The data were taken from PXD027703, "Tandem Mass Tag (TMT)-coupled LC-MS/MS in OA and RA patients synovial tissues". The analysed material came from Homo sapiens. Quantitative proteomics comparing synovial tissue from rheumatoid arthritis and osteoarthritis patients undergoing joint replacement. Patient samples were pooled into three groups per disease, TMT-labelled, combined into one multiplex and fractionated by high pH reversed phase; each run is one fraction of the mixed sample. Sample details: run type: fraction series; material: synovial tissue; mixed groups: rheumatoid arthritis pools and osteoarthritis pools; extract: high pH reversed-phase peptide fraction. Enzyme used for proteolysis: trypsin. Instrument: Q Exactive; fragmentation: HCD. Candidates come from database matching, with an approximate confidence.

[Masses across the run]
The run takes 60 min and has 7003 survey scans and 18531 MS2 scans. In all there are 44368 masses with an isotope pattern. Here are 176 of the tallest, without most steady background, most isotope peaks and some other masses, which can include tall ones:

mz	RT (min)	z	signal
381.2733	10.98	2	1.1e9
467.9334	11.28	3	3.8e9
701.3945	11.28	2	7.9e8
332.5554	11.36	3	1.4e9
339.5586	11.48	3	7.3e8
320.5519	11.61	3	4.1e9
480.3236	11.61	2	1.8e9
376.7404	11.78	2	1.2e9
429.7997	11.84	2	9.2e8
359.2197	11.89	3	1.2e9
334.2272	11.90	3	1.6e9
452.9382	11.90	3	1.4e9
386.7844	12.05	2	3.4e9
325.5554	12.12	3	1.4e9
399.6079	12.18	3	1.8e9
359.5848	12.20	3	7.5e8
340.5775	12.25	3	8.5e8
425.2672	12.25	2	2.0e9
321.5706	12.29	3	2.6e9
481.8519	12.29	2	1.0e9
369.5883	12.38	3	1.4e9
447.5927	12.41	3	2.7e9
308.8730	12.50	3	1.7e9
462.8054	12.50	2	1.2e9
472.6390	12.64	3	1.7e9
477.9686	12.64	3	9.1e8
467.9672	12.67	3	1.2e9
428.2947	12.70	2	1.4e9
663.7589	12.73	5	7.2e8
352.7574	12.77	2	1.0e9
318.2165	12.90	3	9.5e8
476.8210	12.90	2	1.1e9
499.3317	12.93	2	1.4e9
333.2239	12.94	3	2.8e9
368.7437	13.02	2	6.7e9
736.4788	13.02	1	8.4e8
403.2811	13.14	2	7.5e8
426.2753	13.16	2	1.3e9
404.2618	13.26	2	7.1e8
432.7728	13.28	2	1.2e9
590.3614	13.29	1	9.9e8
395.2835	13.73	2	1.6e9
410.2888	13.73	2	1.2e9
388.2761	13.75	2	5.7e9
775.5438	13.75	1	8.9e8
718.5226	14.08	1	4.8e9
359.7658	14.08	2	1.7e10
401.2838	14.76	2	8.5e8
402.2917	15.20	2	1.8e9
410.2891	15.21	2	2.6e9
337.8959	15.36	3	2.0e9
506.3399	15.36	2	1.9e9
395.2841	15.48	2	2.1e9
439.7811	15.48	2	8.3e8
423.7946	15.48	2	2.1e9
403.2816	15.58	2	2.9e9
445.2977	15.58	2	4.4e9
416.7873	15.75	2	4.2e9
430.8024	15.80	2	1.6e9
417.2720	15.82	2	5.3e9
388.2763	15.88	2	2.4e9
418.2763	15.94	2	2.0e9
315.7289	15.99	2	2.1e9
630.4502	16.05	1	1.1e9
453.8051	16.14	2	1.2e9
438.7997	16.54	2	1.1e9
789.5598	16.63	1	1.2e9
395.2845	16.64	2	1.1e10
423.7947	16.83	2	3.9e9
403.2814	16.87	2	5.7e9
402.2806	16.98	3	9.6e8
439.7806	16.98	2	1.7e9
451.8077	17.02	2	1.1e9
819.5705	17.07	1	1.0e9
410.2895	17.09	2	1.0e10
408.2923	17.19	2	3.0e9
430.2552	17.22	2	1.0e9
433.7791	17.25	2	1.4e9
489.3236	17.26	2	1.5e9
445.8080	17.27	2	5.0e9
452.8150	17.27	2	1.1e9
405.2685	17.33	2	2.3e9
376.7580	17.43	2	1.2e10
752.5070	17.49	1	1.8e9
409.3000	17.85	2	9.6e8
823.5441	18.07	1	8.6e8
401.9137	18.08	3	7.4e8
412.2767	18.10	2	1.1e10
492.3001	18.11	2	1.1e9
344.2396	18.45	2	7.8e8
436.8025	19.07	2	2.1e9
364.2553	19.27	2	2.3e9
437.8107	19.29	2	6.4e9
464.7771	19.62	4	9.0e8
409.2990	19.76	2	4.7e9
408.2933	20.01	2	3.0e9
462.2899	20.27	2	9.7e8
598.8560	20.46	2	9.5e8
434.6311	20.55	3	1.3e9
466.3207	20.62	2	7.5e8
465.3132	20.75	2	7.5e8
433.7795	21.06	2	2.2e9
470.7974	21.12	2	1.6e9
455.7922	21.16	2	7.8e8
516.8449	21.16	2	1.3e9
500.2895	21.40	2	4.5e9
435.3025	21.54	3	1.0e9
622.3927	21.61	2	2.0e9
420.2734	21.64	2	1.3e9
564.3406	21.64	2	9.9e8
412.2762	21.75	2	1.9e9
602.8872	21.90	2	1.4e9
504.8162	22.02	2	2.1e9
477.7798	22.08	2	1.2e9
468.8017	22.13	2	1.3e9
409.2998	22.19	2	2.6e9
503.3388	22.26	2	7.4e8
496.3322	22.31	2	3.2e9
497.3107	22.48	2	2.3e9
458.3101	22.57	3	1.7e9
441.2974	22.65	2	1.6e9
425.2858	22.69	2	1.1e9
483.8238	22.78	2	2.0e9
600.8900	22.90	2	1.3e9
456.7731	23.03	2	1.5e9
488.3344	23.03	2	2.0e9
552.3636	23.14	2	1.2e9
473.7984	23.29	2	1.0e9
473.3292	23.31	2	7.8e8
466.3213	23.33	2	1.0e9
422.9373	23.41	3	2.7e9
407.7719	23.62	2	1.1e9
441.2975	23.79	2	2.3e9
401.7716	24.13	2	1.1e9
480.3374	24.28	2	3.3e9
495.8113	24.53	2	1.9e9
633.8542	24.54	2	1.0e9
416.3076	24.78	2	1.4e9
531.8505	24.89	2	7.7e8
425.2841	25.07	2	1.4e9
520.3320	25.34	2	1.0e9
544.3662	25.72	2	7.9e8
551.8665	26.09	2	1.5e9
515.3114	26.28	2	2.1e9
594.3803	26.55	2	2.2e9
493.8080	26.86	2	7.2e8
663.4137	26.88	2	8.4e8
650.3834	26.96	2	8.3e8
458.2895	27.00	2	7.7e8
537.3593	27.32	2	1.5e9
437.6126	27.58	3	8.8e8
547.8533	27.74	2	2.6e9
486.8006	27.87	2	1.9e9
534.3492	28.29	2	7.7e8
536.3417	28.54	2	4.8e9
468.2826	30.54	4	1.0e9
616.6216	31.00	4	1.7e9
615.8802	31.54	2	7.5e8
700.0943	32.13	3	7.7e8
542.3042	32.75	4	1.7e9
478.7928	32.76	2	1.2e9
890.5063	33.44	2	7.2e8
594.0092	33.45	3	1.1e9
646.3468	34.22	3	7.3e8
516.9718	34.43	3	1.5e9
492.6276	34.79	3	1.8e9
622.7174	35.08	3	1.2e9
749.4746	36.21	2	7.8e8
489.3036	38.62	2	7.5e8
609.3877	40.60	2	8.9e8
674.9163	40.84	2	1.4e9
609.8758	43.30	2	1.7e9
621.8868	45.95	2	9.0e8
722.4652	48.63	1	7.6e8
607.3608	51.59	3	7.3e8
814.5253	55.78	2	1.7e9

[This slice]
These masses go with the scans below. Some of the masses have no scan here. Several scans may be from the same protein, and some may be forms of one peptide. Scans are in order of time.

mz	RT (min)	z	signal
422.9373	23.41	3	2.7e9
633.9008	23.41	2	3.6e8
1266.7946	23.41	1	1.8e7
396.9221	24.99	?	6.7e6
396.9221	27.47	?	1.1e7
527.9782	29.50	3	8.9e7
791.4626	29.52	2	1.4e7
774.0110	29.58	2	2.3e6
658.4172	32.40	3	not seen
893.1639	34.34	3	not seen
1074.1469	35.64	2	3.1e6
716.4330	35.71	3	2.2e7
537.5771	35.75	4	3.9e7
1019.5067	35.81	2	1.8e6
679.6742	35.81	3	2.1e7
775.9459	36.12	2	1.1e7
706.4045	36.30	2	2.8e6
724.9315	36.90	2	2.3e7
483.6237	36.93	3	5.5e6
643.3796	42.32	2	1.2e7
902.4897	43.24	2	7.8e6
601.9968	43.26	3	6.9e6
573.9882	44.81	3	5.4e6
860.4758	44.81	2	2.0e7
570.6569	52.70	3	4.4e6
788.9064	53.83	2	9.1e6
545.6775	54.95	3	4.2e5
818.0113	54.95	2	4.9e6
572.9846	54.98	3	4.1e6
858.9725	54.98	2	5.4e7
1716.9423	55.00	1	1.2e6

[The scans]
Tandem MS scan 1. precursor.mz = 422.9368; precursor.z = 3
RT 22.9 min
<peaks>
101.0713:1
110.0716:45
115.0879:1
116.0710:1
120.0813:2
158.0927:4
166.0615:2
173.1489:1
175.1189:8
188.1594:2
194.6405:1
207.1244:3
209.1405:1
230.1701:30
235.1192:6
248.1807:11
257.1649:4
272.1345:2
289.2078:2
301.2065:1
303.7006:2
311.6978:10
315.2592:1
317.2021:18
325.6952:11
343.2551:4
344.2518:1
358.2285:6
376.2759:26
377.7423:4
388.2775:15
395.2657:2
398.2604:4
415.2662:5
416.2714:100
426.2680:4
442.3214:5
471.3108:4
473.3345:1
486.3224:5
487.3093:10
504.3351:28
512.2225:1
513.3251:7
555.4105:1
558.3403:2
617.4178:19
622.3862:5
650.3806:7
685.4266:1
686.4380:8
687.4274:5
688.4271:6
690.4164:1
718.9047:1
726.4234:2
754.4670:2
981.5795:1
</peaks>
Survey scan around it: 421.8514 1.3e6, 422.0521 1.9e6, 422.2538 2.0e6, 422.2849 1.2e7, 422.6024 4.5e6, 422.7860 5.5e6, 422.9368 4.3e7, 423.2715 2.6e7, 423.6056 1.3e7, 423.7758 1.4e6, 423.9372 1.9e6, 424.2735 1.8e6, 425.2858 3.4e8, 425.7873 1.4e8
ID: [TMT6plex]-SVPHLQK[TMT6plex]
P(correct): 99%
Ion assignments:
b2: 416.27
Imm-H: 110.07
whole tag: 230.17
y2: 504.34
y1: 376.28
y3: 617.42
b1: 317.20
a2: 388.28
b4^2: 325.70
y2-17: 487.31
b4: 650.38
b3: 513.33
internal PH: 235.12
a4: 622.39
y2-18: 486.32
y4^2: 377.74
b2-18: 398.26
y5^2: 426.27
internal PH-28: 207.12
a1: 289.21
Imm-Q: 101.07

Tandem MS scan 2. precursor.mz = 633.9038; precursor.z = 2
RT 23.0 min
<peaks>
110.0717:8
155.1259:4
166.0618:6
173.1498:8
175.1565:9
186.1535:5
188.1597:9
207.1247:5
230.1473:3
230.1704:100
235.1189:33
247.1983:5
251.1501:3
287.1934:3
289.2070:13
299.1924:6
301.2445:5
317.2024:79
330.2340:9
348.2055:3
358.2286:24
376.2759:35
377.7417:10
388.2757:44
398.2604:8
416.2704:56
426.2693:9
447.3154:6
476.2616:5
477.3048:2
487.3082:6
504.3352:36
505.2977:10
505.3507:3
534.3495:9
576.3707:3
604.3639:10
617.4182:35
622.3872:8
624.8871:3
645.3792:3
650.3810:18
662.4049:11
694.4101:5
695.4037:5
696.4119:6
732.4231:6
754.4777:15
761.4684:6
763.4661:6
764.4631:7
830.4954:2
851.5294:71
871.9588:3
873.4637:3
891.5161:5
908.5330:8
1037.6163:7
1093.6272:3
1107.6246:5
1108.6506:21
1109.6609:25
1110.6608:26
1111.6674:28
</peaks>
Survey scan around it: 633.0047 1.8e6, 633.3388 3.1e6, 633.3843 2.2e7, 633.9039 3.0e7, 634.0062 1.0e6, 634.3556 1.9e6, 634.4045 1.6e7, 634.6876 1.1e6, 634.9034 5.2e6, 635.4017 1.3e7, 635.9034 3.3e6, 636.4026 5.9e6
The same neutral mass as scan 1, in a different charge state and at about the same time. Shared peaks include that scan's b1, b2, b4, y1, y2, y3, y4^2 and y5^2.
ID: [TMT6plex]-SVPHLQK[TMT6plex]
P(correct): 99%
Ion assignments:
whole tag: 230.17
b1: 317.20
y5: 851.53
b2: 416.27
a2: 388.28
y2: 504.34
y1: 376.28
y3: 617.42
internal PH: 235.12
b4: 650.38
y4: 754.48
a1: 289.21
y4^2: 377.74
y5^2: 426.27
b2-18: 398.26
a4: 622.39
Imm-H: 110.07
b5: 763.47
y2-17: 487.31
internal PH-28: 207.12
internal PHLQ: 476.26
b6: 891.52
internal PHL: 348.21
internal HL: 251.15
Looks chimeric with: [TMT6plex]-QFVQSAK[TMT6plex], 2+, precursor 633.39. Ions: y2 447.32, b2 505.30, b3 604.36, y4 662.40, b4 732.42, y5 761.47

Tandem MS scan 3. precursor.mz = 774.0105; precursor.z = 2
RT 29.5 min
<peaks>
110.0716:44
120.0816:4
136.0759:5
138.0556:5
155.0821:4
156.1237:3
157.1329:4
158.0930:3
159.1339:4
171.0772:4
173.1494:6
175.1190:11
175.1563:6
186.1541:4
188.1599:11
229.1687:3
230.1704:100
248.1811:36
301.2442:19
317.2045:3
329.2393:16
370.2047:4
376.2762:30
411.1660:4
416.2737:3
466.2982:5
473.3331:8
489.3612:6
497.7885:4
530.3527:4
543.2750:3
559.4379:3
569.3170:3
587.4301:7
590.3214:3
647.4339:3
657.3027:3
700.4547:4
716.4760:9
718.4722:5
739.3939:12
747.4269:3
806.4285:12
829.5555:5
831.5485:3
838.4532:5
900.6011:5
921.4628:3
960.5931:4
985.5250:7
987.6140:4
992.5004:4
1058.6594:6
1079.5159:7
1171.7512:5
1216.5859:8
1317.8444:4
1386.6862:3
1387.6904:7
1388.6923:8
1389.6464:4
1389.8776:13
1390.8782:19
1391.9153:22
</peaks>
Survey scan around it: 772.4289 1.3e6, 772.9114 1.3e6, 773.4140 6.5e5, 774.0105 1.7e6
ID: [TMT6plex]-K[TMT6plex]ELASALK[TMT6plex]
P(correct): 99%
Ion assignments:
whole tag: 230.17
y1: 376.28
b2: 716.48
b1: 587.43
b6: 1058.66
y2: 489.36
b4: 900.60
b3: 829.56
y5: 718.47
b7: 1171.75
y7: 960.59
b5: 987.61
y5-18: 700.45
y4: 647.43
a1: 559.44
y6: 831.55
y6^2: 416.27

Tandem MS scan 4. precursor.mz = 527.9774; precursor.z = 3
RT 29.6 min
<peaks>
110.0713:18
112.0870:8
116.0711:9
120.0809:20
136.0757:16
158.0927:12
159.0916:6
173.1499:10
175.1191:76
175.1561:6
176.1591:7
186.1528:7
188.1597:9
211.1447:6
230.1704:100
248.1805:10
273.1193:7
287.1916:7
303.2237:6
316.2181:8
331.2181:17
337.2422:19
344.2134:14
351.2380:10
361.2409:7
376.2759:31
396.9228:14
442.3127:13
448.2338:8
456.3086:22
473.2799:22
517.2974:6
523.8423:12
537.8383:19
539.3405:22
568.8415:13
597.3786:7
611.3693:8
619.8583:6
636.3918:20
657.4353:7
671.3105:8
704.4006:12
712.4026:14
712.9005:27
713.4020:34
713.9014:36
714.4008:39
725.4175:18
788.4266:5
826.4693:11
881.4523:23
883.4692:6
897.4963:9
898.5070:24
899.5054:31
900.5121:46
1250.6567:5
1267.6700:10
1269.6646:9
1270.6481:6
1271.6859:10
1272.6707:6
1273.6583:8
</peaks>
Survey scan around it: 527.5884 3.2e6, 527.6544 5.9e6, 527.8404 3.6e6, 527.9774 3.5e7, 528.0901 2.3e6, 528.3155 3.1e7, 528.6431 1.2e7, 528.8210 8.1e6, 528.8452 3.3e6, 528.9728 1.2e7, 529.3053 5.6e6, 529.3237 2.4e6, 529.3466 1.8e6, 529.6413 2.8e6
ID: [TMT6plex]-NK[TMT6plex]PLYFADR
P(correct): 99%
Ion assignments:
whole tag: 230.17
y1: 175.12
y7: 881.45
b4^2: 456.31
Imm-F: 120.08
b5^2: 537.84
Imm-Y: 136.08
b1: 344.21
b8^2: 704.40
y1-17: 158.09
b2^2: 351.24
y5: 671.31
b6^2: 611.37
Imm-R-17: 112.09
a1: 316.22
y2-17: 273.12
y8^2: 619.86

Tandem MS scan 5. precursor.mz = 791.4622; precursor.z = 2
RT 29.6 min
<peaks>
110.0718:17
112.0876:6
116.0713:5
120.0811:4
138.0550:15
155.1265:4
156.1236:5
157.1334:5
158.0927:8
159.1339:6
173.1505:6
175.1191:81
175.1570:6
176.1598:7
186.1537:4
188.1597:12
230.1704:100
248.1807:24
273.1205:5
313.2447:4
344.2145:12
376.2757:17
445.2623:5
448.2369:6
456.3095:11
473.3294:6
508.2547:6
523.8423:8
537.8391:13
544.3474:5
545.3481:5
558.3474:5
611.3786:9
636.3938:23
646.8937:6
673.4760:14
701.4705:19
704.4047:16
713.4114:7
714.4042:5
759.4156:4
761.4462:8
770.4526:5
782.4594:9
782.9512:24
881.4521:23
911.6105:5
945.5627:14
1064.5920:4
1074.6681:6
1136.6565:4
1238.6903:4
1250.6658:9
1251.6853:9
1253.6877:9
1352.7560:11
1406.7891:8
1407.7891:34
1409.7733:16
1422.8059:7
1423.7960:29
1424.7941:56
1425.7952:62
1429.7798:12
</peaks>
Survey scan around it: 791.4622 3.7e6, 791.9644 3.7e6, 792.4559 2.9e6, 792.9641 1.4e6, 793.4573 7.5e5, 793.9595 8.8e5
Same neutral mass as scan 4, in a different charge state and at about the same time. The peaks in common include that scan's b1, b4^2, b5^2, b6^2, b8^2, y1 and y7.
ID: [TMT6plex]-NK[TMT6plex]PLYFADR
P(correct): 99%
Ion assignments:
whole tag: 230.17
y1: 175.12
b8: 1407.79
p-17^2: 782.95
y7: 881.45
b2: 701.47
b8^2: 704.40
a2: 673.48
b5^2: 537.84
b1: 344.21
b4^2: 456.31
b6^2: 611.38
p-18^2: 782.46
y1-17: 158.09
y4: 508.25
b7^2: 646.89
b5: 1074.67
Imm-R-17: 112.09
y2-17: 273.12
b4: 911.61
Imm-F: 120.08
y8: 1238.69

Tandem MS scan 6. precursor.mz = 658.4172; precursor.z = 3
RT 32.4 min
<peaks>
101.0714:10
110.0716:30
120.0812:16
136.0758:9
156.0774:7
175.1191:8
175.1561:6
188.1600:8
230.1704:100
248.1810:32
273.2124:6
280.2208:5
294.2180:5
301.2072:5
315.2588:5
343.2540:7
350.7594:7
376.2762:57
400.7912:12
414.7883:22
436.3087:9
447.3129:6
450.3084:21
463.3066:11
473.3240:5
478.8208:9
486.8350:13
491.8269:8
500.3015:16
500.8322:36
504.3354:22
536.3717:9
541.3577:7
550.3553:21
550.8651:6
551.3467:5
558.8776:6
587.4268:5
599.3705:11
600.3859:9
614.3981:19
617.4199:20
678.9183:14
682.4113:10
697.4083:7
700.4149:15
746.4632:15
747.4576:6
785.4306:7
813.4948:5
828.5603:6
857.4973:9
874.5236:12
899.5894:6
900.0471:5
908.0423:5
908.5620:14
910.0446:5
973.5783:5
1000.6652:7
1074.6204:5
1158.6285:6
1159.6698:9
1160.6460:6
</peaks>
ID: [TMT6plex]-K[TMT6plex]LQATVQELQK[TMT6plex]
P(correct): 99%
Ion assignments:
whole tag: 230.17
y1: 376.28
b5^2: 500.83
y2: 504.34
b3^2: 414.79
b4^2: 450.31
y3: 617.42
b7^2: 614.40
y4: 746.46
b8^2: 678.92
y5: 874.52
Imm-Q: 101.07
y5-17: 857.50
y3-17: 600.39
b5-18^2: 491.83
b2^2: 350.76
b5: 1000.67
b6-18^2: 541.36
b3: 828.56
b1^2: 294.22
b1: 587.43
y6: 973.58
y7: 1074.62

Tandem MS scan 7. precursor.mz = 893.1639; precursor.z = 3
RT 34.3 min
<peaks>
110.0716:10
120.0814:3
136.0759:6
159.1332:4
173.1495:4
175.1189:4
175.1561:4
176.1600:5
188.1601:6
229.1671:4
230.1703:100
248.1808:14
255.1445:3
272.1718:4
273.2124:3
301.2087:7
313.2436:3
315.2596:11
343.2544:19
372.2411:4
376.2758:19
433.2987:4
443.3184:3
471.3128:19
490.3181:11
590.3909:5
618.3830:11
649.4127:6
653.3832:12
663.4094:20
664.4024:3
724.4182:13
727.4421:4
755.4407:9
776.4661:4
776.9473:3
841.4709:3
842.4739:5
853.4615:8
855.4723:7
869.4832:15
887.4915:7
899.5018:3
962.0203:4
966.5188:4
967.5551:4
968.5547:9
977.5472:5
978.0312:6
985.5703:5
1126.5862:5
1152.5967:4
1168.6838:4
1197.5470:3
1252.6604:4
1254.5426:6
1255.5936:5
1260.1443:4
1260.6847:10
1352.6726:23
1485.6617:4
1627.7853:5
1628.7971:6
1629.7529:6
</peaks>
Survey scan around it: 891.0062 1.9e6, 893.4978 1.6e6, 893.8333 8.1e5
ID: [TMT6plex]-LQFHNVK[TMT6plex]PEC[Carbamidomethyl]LEAYNK[TMT6plex]
P(correct): 99%
Ion assignments:
whole tag: 230.17
y9: 1352.67
b7^2: 663.41
b2: 471.31
y1: 376.28
b1: 343.25
b5: 869.48
y4: 724.42
y3: 653.38
a1: 315.26
y2: 490.32
b3: 618.38
Imm-H: 110.07
b4: 755.44
b6: 968.55
y5: 853.46
p-17^3: 887.49
y10^2: 855.47
Imm-Y: 136.08
a3: 590.39
y7: 1126.59
y12^2: 962.02
a4: 727.44
a2: 443.32
Imm-F: 120.08

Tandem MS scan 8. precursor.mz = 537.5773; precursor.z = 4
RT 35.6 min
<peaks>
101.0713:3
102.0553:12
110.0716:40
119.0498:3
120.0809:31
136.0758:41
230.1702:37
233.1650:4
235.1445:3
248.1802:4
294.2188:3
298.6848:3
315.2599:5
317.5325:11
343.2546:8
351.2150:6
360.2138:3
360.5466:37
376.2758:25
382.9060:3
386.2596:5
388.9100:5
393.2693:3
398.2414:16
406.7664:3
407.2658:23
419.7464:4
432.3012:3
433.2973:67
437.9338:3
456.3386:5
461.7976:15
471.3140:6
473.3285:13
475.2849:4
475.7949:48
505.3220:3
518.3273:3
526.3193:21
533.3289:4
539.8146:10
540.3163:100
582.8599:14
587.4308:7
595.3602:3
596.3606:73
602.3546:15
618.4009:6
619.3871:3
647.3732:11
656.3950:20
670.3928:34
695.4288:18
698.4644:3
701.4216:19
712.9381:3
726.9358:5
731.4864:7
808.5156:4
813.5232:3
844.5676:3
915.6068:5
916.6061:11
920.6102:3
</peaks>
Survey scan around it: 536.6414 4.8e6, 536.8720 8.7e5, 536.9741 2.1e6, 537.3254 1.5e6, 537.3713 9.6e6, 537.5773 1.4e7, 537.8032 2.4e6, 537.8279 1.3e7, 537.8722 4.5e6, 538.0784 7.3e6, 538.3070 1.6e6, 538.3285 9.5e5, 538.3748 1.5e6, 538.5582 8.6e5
ID: [TMT6plex]-K[TMT6plex]PEHELFLVYGK[TMT6plex]
P(correct): 99%
Ion assignments:
b5^2: 540.32
y3: 596.36
y2: 433.30
b4^2: 475.79
Imm-Y: 136.08
Imm-H: 110.07
b5^3: 360.55
whole tag: 230.17
b7^2: 670.39
Imm-F: 120.08
y1: 376.28
b3^2: 407.27
y7-17^2: 526.32
y4: 695.43
b6^3: 398.24
Imm-E: 102.06
b4^3: 317.53
b1: 587.43
b8^2: 726.94
y5: 808.52
b1^2: 294.22
b3: 813.52
y3^2: 298.68

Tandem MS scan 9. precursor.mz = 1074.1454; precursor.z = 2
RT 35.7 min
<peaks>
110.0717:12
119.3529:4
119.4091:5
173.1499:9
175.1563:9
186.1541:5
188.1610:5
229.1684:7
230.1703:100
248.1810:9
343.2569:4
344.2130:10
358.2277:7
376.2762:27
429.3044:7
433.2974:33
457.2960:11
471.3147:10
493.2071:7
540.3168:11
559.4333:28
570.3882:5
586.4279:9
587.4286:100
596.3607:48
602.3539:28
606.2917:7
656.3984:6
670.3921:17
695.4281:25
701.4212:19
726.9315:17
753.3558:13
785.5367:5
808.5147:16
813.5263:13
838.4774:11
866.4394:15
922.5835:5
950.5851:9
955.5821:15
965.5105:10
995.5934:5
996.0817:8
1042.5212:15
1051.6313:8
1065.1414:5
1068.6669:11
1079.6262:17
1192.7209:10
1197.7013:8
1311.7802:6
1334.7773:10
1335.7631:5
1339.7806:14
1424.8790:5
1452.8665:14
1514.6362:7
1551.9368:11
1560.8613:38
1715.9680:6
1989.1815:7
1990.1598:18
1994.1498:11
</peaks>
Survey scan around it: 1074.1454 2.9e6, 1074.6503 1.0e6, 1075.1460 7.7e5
Same neutral mass as scan 8, in a different charge state and at about the same time. The peaks in common include scan 8's b3, b7^2, b8^2, y1, y2, y3, y4 and y5.
ID: [TMT6plex]-K[TMT6plex]PEHELFLVYGK[TMT6plex]
P(correct): 99%
Ion assignments:
whole tag: 230.17
b1: 587.43
y3: 596.36
y11: 1560.86
y2: 433.30
a1: 559.43
y1: 376.28
y4: 695.43
b7^2: 670.39
b5: 1079.63
b8^2: 726.93
y5: 808.51
y6: 955.58
b8: 1452.87
b7: 1339.78
b3: 813.53
internal PEHELF: 753.36
Imm-H: 110.07
b9: 1551.94
y7: 1068.67
b6: 1192.72
y9: 1334.78
b4: 950.59
y8: 1197.70
y7-17: 1051.63
internal PEHEL: 606.29
internal PEHE: 493.21
a7: 1311.78
a3: 785.54
a4: 922.58
p-18^2: 1065.14

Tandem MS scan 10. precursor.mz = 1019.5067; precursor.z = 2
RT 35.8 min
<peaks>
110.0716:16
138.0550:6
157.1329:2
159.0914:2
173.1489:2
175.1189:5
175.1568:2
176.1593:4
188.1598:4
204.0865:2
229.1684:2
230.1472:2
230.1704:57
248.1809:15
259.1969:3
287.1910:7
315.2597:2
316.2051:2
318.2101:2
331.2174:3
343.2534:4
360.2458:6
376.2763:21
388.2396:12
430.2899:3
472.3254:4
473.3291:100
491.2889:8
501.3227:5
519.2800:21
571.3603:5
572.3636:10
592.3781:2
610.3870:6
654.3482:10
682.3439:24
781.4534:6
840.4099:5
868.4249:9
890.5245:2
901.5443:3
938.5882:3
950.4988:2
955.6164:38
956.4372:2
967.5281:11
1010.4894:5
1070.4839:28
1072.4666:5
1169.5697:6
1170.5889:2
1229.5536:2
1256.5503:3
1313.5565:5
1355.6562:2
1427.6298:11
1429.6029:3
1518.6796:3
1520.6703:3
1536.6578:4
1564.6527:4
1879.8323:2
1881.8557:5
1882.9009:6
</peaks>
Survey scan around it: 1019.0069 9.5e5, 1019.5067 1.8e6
ID: [TMT6plex]-GTMYWSDWGNHPK[TMT6plex] selected as M+1
P(correct): 99%
Ion assignments:
y2: 473.33
whole tag: 230.17
b7: 1070.48
b4: 682.34
y1: 376.28
b3: 519.28
Imm-H: 110.07
b2: 388.24
y6: 967.53
b10: 1427.63
a4: 654.35
b5: 868.42
a3: 491.29
b1: 287.19
a2: 360.25
y5: 781.45
y3: 610.39
p-17^2: 1010.49
b8: 1256.55
a1: 259.20
Imm-W: 159.09
y9: 1355.66
y3-18: 592.38
y6-17: 950.50

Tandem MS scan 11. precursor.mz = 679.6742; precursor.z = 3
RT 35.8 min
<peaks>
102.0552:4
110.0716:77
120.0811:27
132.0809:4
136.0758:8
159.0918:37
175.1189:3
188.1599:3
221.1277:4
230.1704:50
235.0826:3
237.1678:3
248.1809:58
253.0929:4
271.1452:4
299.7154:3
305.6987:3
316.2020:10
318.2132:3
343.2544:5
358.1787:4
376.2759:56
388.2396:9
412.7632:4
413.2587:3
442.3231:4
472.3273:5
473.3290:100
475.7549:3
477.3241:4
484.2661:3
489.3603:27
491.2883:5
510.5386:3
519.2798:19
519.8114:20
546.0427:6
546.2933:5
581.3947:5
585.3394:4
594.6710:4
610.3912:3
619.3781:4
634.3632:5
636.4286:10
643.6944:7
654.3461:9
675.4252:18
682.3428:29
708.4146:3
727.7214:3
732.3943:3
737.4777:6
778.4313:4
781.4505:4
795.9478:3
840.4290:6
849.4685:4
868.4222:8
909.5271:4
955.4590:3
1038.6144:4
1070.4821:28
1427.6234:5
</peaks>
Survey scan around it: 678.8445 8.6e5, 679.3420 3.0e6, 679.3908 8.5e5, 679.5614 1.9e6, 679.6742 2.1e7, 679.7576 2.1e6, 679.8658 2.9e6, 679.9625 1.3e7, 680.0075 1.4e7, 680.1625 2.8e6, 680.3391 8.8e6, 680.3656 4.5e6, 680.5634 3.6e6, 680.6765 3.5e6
ID: [TMT6plex]-GTMYWSDWGNHPK[TMT6plex]
P(correct): 99%
Ion assignments:
y2: 473.33
Imm-H: 110.07
y1: 376.28
whole tag: 230.17
Imm-W: 159.09
b4: 682.34
b7: 1070.48
b3: 519.28
b2: 388.24
a4: 654.35
b5: 868.42
Imm-Y: 136.08
a5: 840.43
a3: 491.29
b10: 1427.62
y5: 781.45
b6: 955.46
y3: 610.39
y3^2: 305.70
y6-17^2: 475.75
y6^2: 484.27
y2^2: 237.17

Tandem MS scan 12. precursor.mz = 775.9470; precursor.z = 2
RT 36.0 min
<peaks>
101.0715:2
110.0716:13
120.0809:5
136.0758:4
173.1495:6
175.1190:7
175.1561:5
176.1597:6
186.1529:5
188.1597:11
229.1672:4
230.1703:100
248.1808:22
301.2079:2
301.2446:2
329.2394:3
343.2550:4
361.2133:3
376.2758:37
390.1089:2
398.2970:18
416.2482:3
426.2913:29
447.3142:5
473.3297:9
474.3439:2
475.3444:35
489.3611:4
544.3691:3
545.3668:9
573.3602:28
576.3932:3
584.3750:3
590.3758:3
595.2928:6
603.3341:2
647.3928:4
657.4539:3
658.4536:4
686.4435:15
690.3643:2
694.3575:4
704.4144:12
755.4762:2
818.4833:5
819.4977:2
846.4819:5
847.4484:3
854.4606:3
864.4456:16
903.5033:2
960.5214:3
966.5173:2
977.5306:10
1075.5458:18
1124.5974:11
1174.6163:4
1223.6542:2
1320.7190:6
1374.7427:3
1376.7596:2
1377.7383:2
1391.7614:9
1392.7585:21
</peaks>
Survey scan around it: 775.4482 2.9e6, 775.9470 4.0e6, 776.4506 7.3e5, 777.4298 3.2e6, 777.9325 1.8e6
ID: [TMT6plex]-PVFLC[Carbamidomethyl]GGDVK[TMT6plex] selected as M+1
P(correct): 90%
Ion assignments:
whole tag: 230.17
y1: 376.28
y2: 475.34
b2: 426.29
b3: 573.36
b8: 1075.55
a2: 398.30
y6: 864.45
b4: 686.44
y5: 704.41
y8: 1124.60
y7: 977.53
a3: 545.37
b5: 846.48
Imm-F: 120.08
a5: 818.48
y4: 647.39
b9: 1174.62
a4: 658.45
y3: 590.38
b7: 960.52
internal C[Carbamidomethyl]GGD: 390.11
b6: 903.50
y9-18^2: 603.33

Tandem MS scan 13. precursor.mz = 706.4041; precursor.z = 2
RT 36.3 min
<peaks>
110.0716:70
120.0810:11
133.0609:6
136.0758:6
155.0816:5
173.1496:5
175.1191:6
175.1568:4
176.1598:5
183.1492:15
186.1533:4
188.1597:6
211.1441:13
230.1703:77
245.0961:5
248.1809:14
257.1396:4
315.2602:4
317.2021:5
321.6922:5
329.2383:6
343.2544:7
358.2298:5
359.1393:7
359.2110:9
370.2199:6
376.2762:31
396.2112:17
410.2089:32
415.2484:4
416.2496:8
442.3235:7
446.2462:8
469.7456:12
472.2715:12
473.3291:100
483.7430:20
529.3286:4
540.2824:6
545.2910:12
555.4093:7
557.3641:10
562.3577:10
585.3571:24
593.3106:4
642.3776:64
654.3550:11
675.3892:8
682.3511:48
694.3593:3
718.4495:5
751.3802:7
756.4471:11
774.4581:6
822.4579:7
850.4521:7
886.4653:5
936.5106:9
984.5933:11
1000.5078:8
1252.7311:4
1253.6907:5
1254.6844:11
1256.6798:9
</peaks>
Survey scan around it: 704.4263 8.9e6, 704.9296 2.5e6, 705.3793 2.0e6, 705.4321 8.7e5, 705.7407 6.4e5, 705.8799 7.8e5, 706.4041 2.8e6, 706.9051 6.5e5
ID: [TMT6plex]-SEFTGVWK[TMT6plex]
P(correct): 85%
Ion assignments:
whole tag: 230.17
y1: 376.28
Imm-F: 120.08
y2: 562.36
b2: 446.25
a6: 822.46
b5: 751.38
b6: 850.45
b1: 317.20
y4: 718.45
b3: 593.31
b4: 694.36

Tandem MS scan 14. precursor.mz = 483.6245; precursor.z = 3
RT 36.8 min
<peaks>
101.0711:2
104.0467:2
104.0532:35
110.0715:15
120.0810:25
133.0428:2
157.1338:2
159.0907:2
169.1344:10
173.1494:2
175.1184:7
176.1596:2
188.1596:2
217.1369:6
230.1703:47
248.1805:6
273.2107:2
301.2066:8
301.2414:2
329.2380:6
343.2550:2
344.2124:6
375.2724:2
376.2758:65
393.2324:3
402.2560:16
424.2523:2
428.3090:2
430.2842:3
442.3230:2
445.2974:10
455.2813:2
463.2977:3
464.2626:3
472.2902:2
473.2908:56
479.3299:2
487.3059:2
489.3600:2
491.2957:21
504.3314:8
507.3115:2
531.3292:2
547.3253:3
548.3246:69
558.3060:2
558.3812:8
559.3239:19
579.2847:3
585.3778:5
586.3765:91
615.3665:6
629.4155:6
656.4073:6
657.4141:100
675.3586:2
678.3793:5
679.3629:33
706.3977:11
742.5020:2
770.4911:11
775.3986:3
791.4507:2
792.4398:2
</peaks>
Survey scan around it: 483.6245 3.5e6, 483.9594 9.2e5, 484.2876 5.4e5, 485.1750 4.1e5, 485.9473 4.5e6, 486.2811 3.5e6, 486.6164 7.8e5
ID: [TMT6plex]-ATALAIMGDK[TMT6plex]
P(correct): 99%
Ion assignments:
b5: 657.41
b4: 586.38
y3: 548.32
y1: 376.28
b3: 473.29
whole tag: 230.17
Imm-M: 104.05
y4: 679.36
y2: 491.30
b2: 402.26
b6: 770.49
a3: 445.30
b1: 301.21
a4: 558.38
a5: 629.42
y5: 792.44
b3-18: 455.28
a6: 742.50
a1: 273.21

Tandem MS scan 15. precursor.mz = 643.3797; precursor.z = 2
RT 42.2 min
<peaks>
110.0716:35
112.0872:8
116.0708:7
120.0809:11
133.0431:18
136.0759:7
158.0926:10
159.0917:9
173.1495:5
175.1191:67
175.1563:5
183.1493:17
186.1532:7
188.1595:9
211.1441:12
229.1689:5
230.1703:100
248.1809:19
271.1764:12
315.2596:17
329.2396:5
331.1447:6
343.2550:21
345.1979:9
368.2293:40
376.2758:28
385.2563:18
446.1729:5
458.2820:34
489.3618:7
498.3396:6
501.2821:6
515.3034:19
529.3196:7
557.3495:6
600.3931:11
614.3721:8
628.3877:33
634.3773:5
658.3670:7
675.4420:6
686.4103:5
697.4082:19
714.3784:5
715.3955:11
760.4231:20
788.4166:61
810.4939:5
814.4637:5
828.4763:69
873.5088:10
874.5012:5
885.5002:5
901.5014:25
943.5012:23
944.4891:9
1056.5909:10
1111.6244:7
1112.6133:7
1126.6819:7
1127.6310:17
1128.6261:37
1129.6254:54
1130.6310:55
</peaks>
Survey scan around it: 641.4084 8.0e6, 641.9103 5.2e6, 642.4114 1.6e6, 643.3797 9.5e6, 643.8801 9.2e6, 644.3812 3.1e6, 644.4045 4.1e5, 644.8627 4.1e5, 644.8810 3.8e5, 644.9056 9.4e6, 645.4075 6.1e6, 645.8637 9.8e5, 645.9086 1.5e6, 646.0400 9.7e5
ID: [TMT6plex]-LDGLC[Carbamidomethyl]IPLR
P(correct): 99%
Ion assignments:
whole tag: 230.17
y7: 828.48
y1: 175.12
b5: 788.42
y3-17: 368.23
b2: 458.28
b4: 628.39
b6: 901.50
y8: 943.50
b1: 343.26
a5: 760.42
b3: 515.30
Imm-C(cam): 133.04
y3: 385.26
internal IP-28: 183.15
a1: 315.26
internal IP: 211.14
y2-17: 271.18
a4: 600.39
a6: 873.51
y1-17: 158.09
Imm-R-17: 112.09
y5: 658.37
y4: 498.34
internal GLC[Carbamidomethyl]: 331.14
internal DGLC[Carbamidomethyl]: 446.17
p-18^2: 634.38

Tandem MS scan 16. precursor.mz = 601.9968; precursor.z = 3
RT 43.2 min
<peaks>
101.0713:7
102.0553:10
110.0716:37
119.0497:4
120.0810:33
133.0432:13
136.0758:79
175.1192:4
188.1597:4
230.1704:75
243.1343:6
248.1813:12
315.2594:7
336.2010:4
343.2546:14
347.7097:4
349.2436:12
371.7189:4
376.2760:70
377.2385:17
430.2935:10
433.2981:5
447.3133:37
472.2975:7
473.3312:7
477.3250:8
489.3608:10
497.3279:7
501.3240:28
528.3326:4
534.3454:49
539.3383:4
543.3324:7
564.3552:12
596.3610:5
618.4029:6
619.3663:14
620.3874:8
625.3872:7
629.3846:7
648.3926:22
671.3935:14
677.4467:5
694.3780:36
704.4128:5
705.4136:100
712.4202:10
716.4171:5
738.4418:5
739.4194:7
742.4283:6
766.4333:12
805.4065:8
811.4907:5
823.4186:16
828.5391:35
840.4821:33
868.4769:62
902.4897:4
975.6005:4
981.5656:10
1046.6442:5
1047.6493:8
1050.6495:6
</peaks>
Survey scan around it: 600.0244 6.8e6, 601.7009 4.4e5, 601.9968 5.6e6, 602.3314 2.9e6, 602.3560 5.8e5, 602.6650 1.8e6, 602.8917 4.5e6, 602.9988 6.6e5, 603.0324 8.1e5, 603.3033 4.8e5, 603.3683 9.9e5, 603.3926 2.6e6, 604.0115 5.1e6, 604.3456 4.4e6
ID: [TMT6plex]-ISAFGYLEC[Carbamidomethyl]SAK[TMT6plex]
P(correct): 99%
Ion assignments:
b5: 705.41
Imm-Y: 136.08
whole tag: 230.17
y1: 376.28
b6: 868.48
y3: 534.35
y2: 447.31
y4: 694.38
Imm-F: 120.08
a6: 840.48
b3: 501.32
b4: 648.39
y5: 823.42
b1: 343.25
Imm-C(cam): 133.04
b7: 981.57
Imm-E: 102.06
y5-18: 805.41
a1: 315.26
a3: 473.33
internal LE: 243.13
p^2: 902.49

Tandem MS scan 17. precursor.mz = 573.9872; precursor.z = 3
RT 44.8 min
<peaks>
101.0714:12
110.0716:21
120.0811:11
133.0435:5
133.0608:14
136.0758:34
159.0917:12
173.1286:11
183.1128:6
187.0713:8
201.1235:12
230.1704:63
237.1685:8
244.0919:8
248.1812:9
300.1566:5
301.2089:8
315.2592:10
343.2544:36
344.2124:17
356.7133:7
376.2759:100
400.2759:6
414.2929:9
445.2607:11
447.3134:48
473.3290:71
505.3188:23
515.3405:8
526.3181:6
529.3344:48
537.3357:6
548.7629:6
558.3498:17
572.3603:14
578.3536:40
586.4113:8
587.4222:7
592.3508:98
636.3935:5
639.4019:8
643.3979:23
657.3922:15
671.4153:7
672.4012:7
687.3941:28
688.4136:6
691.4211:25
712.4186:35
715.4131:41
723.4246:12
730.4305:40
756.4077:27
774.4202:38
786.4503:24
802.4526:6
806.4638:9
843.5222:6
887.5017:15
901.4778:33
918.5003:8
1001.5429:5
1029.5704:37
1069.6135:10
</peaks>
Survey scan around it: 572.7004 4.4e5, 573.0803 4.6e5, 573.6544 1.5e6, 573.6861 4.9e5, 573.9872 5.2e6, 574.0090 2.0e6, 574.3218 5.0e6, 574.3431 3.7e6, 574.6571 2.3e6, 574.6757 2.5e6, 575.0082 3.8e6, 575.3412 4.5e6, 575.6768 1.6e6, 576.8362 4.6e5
ID: [TMT6plex]-LWWADQVSEK[TMT6plex]
P(correct): 99%
Ion assignments:
y1: 376.28
y3: 592.35
whole tag: 230.17
b2: 529.33
b3: 715.41
b1: 343.25
b5: 901.48
y4: 691.42
b4: 786.45
y2: 505.32
Imm-W: 159.09
Imm-Q: 101.07
a1: 315.26
y5-17: 802.45

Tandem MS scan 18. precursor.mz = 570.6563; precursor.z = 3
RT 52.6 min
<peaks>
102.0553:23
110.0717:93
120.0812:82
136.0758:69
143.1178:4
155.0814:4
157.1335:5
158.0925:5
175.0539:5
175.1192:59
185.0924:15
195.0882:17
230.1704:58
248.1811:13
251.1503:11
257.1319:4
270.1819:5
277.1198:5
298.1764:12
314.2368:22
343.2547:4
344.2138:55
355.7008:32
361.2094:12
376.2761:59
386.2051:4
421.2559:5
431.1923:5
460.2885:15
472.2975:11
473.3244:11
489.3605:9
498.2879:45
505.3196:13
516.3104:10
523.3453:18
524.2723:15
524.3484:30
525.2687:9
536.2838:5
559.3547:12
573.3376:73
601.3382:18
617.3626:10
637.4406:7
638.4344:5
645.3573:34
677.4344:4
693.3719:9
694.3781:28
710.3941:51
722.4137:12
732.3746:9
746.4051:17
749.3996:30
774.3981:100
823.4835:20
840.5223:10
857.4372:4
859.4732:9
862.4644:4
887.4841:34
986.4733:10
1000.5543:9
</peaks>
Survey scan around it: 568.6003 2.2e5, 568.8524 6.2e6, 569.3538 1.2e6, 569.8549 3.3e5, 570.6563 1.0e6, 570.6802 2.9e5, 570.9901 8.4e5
ID: [TMT6plex]-NPGFEIIHGLLDR
P(correct): 99%
Ion assignments:
b5: 774.40
Imm-H: 110.07
Imm-F: 120.08
y5: 573.34
y1: 175.12
whole tag: 230.17
b1: 344.21
y6: 710.39
b3: 498.29
b6: 887.48
b4: 645.36
y6^2: 355.70
Imm-E: 102.06
y7: 823.48
a5: 746.41
internal HG: 195.09
internal IH: 251.15
y4: 516.31
a4: 617.36
y6-17: 693.37
y1-17: 158.09
internal PGFE: 431.19
internal IIHG: 421.26
internal FE: 277.12
y3-17: 386.21
internal PG: 155.08

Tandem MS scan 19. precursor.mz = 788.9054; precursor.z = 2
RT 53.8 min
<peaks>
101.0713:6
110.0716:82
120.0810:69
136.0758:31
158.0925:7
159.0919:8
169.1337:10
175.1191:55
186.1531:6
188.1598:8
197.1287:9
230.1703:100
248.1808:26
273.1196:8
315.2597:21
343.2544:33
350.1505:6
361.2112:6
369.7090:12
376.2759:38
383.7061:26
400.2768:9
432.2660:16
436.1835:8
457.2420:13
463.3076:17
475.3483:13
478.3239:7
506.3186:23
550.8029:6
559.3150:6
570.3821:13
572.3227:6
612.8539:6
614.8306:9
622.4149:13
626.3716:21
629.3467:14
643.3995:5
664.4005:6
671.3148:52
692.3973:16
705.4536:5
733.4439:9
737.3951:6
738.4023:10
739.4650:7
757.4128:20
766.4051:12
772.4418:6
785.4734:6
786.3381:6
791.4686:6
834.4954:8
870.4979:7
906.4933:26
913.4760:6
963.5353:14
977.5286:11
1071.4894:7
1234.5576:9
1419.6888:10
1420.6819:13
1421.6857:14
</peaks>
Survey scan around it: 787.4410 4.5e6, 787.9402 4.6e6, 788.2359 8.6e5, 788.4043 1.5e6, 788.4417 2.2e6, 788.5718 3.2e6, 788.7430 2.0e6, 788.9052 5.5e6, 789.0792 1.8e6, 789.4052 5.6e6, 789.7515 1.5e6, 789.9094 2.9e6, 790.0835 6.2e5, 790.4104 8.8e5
ID: [TMT6plex]-LYWVDAFYDR
P(correct): 99%
Ion assignments:
whole tag: 230.17
Imm-F: 120.08
y1: 175.12
y5: 671.31
b1: 343.25
Imm-Y: 136.08
b5: 906.49
b2: 506.32
a1: 315.26
b3: 692.40
b6: 977.53
y9: 1234.56
y2-17: 273.12
y3-17: 436.18
Imm-W: 159.09
y1-17: 158.09
a2: 478.32
y8: 1071.49
b4: 791.47
a3: 664.40
y6: 786.34

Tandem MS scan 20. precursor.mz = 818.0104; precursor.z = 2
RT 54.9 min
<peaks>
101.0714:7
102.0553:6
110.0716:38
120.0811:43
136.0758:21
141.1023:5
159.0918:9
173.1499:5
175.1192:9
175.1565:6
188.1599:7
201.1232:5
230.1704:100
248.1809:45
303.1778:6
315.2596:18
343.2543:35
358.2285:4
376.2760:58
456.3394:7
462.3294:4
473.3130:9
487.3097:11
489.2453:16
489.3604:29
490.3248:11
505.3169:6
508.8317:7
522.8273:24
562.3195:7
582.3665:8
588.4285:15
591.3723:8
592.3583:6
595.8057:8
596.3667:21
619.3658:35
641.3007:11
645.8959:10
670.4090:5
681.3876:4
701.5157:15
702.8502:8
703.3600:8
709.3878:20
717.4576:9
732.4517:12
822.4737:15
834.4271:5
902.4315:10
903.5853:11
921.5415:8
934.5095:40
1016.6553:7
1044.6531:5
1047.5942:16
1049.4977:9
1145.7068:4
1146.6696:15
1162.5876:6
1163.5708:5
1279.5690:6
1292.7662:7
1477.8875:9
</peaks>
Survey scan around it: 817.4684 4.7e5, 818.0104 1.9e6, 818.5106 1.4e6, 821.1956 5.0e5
ID: [TMT6plex]-LFEISDIVIK[TMT6plex]
P(correct): 99%
Ion assignments:
whole tag: 230.17
y1: 376.28
Imm-F: 120.08
b6: 934.51
b3: 619.37
b1: 343.25
y2: 489.36
a1: 315.26
b7: 1047.59
y4: 701.52
b8: 1146.67
y3: 588.43
b4: 732.45
b2: 490.32
a3: 591.37
y7: 1016.66
y9: 1292.77
y7^2: 508.83
Imm-E: 102.06
internal IS: 201.12
a2: 462.33
y8: 1145.71
Looks chimeric with: [TMT6plex]-QFGFIVLTTSAGIMDHEEAR, 3+, precursor 817.76. Ions: y1 175.12, b3 562.32, y5 641.30, b4 709.39, b5 822.47, b6 921.54

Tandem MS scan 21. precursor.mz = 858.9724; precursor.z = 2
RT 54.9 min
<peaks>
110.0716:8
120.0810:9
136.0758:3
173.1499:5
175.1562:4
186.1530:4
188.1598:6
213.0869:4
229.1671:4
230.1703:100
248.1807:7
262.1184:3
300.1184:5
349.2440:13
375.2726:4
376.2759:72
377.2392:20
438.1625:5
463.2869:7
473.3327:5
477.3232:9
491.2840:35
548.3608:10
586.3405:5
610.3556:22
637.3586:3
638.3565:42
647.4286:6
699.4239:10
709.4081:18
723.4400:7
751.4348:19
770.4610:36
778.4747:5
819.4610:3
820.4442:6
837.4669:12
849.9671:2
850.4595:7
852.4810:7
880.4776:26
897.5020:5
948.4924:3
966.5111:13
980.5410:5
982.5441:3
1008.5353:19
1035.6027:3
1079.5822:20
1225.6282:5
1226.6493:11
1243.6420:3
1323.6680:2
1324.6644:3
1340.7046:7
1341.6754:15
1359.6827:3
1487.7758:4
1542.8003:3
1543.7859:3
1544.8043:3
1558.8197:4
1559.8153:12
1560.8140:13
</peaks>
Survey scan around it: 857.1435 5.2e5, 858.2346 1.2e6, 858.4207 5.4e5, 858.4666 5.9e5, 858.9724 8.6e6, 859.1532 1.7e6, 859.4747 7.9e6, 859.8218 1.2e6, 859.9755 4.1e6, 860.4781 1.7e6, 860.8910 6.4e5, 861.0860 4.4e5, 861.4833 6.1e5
ID: [TMT6plex]-FNFLEQAFDK[TMT6plex]
P(correct): 99%
Ion assignments:
whole tag: 230.17
y1: 376.28
b3: 638.36
b2: 491.28
b5: 880.48
a3: 610.36
b1: 377.24
b7: 1079.58
b4: 751.43
b6: 1008.54
y4: 709.41
b9: 1341.68
a1: 349.24
y6: 966.51
y5: 837.47
b8: 1226.65
Imm-F: 120.08
p-17^2: 850.46
a4: 723.44
y9: 1340.70
a2: 463.29
a5: 852.48
y5-17: 820.44
a6: 980.54
internal NF: 262.12
b9-18+i: 1324.66
y6-18: 948.49
y5-18: 819.46
b9-18: 1323.67
p-18^2: 849.97
Looks chimeric with: [TMT6plex]-EINLAPDSSSVVVSGLMVATK[TMT6plex], 3+, precursor 859.15. Ions: y2 477.32, y3 548.36, b3 586.34, y4 647.43, b4 699.42, b5 770.46, y5 778.47, b7 982.54, y8 1035.60, b10 1243.64

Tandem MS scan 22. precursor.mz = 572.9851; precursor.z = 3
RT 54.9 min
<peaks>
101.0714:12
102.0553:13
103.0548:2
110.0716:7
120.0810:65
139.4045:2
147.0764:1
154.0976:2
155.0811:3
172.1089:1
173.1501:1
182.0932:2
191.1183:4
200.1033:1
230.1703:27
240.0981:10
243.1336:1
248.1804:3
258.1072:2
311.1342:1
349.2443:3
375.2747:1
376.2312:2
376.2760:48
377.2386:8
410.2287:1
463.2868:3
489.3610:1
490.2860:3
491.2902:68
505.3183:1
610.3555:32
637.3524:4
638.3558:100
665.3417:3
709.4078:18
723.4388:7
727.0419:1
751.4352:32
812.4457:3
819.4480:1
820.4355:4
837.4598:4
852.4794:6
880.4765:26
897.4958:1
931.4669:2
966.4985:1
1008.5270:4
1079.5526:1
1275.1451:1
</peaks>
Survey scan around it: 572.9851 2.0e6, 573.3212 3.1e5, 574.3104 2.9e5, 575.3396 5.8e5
Same neutral mass as scan 21, at another charge and at about the same time. Shared peaks include that scan's b3, b4, b5, b6, y1, y4, y5 and y6.
ID: [TMT6plex]-FNFLEQAFDK[TMT6plex]
P(correct): 99%
Ion assignments:
b3: 638.36
b2: 491.29
Imm-F: 120.08
y1: 376.28
a3: 610.36
b4: 751.44
whole tag: 230.17
b5: 880.48
y4: 709.41
Imm-E: 102.06
Imm-Q: 101.07
internal EQ-18: 240.10
b1: 377.24
a4: 723.44
a5: 852.48
b6: 1008.53
y5-17: 820.44
y5: 837.46
a1: 349.24
a2: 463.29
internal EQ: 258.11
internal QA: 200.10
internal LE: 243.13
y5-18^2: 410.23
internal QA-28: 172.11
y5-18: 819.45
b7: 1079.55
y6: 966.50

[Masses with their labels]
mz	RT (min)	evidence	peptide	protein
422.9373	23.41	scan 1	[TMT6plex]-SVPHLQK[TMT6plex]	ANXA2 (or a close relative)
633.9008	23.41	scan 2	[TMT6plex]-SVPHLQK[TMT6plex]	ANXA2 (or a close relative)
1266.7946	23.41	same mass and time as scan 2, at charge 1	[TMT6plex]-SVPHLQK[TMT6plex]	ANXA2 (or a close relative)
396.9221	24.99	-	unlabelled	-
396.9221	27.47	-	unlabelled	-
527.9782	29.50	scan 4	[TMT6plex]-NK[TMT6plex]PLYFADR	ANXA2
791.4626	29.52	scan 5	[TMT6plex]-NK[TMT6plex]PLYFADR	ANXA2
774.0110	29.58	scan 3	[TMT6plex]-K[TMT6plex]ELASALK[TMT6plex]	ANXA2 (or a close relative)
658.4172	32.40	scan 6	[TMT6plex]-K[TMT6plex]LQATVQELQK[TMT6plex]	CORO1A
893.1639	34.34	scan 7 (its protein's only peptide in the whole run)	[TMT6plex]-LQFHNVK[TMT6plex]PEC[Carbamidomethyl]LEAYNK[TMT6plex]	NIPSNAP2 (rests on one peptide)
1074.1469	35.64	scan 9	[TMT6plex]-K[TMT6plex]PEHELFLVYGK[TMT6plex]	LRP1
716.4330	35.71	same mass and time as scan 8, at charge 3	[TMT6plex]-K[TMT6plex]PEHELFLVYGK[TMT6plex]	LRP1
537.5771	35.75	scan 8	[TMT6plex]-K[TMT6plex]PEHELFLVYGK[TMT6plex]	LRP1
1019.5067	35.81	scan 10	[TMT6plex]-GTMYWSDWGNHPK[TMT6plex] selected as M+1	LRP1
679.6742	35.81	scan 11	[TMT6plex]-GTMYWSDWGNHPK[TMT6plex]	LRP1
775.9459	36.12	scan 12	[TMT6plex]-PVFLC[Carbamidomethyl]GGDVK[TMT6plex] selected as M+1	-
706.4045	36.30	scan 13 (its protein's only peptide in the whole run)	[TMT6plex]-SEFTGVWK[TMT6plex]	PDCD6 (rests on one peptide)
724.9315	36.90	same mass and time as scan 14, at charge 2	[TMT6plex]-ATALAIMGDK[TMT6plex]	LRP1
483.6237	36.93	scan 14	[TMT6plex]-ATALAIMGDK[TMT6plex]	LRP1
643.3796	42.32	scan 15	[TMT6plex]-LDGLC[Carbamidomethyl]IPLR	LRP1
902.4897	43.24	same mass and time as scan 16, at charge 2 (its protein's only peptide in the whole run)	[TMT6plex]-ISAFGYLEC[Carbamidomethyl]SAK[TMT6plex]	RHOC (rests on one peptide)
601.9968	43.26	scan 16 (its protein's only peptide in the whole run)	[TMT6plex]-ISAFGYLEC[Carbamidomethyl]SAK[TMT6plex]	RHOC (rests on one peptide)
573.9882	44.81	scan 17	[TMT6plex]-LWWADQVSEK[TMT6plex]	LRP1
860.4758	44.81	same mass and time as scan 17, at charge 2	[TMT6plex]-LWWADQVSEK[TMT6plex]	LRP1
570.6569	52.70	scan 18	[TMT6plex]-NPGFEIIHGLLDR	FARSB
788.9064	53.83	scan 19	[TMT6plex]-LYWVDAFYDR	LRP1
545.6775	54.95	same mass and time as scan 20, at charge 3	[TMT6plex]-LFEISDIVIK[TMT6plex]	FARSB
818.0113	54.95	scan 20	[TMT6plex]-LFEISDIVIK[TMT6plex]	FARSB
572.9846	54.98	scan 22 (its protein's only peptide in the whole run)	[TMT6plex]-FNFLEQAFDK[TMT6plex]	KCTD12 (rests on one peptide)
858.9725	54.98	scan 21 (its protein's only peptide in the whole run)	[TMT6plex]-FNFLEQAFDK[TMT6plex]	KCTD12 (rests on one peptide)
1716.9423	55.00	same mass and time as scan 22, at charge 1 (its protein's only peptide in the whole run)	[TMT6plex]-FNFLEQAFDK[TMT6plex]	KCTD12 (rests on one peptide)

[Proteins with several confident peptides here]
- Scans 1, 2, 3, 4 and 5: 3 peptides of Annexin A2 (ANXA2, P07355). These scans cover residues 81-88, 221-227 and 265-273 of its 339 residues. 2 of the peptides could also come from a close relative.
- Scans 8, 9, 10, 11, 14, 15, 17 and 19: 6 peptides of Prolow-density lipoprotein receptor-related protein 1 (LRP1, Q07954). These scans cover residues 521-532, 713-722, 1071-1079, 1789-1808 and 4013-4025 of its 4544 residues.
- Scans 18 and 20: 2 peptides of Phenylalanine--tRNA ligase beta subunit (FARSB, Q9NSD9). These scans cover residues 474-483 and 505-517 of its 589 residues.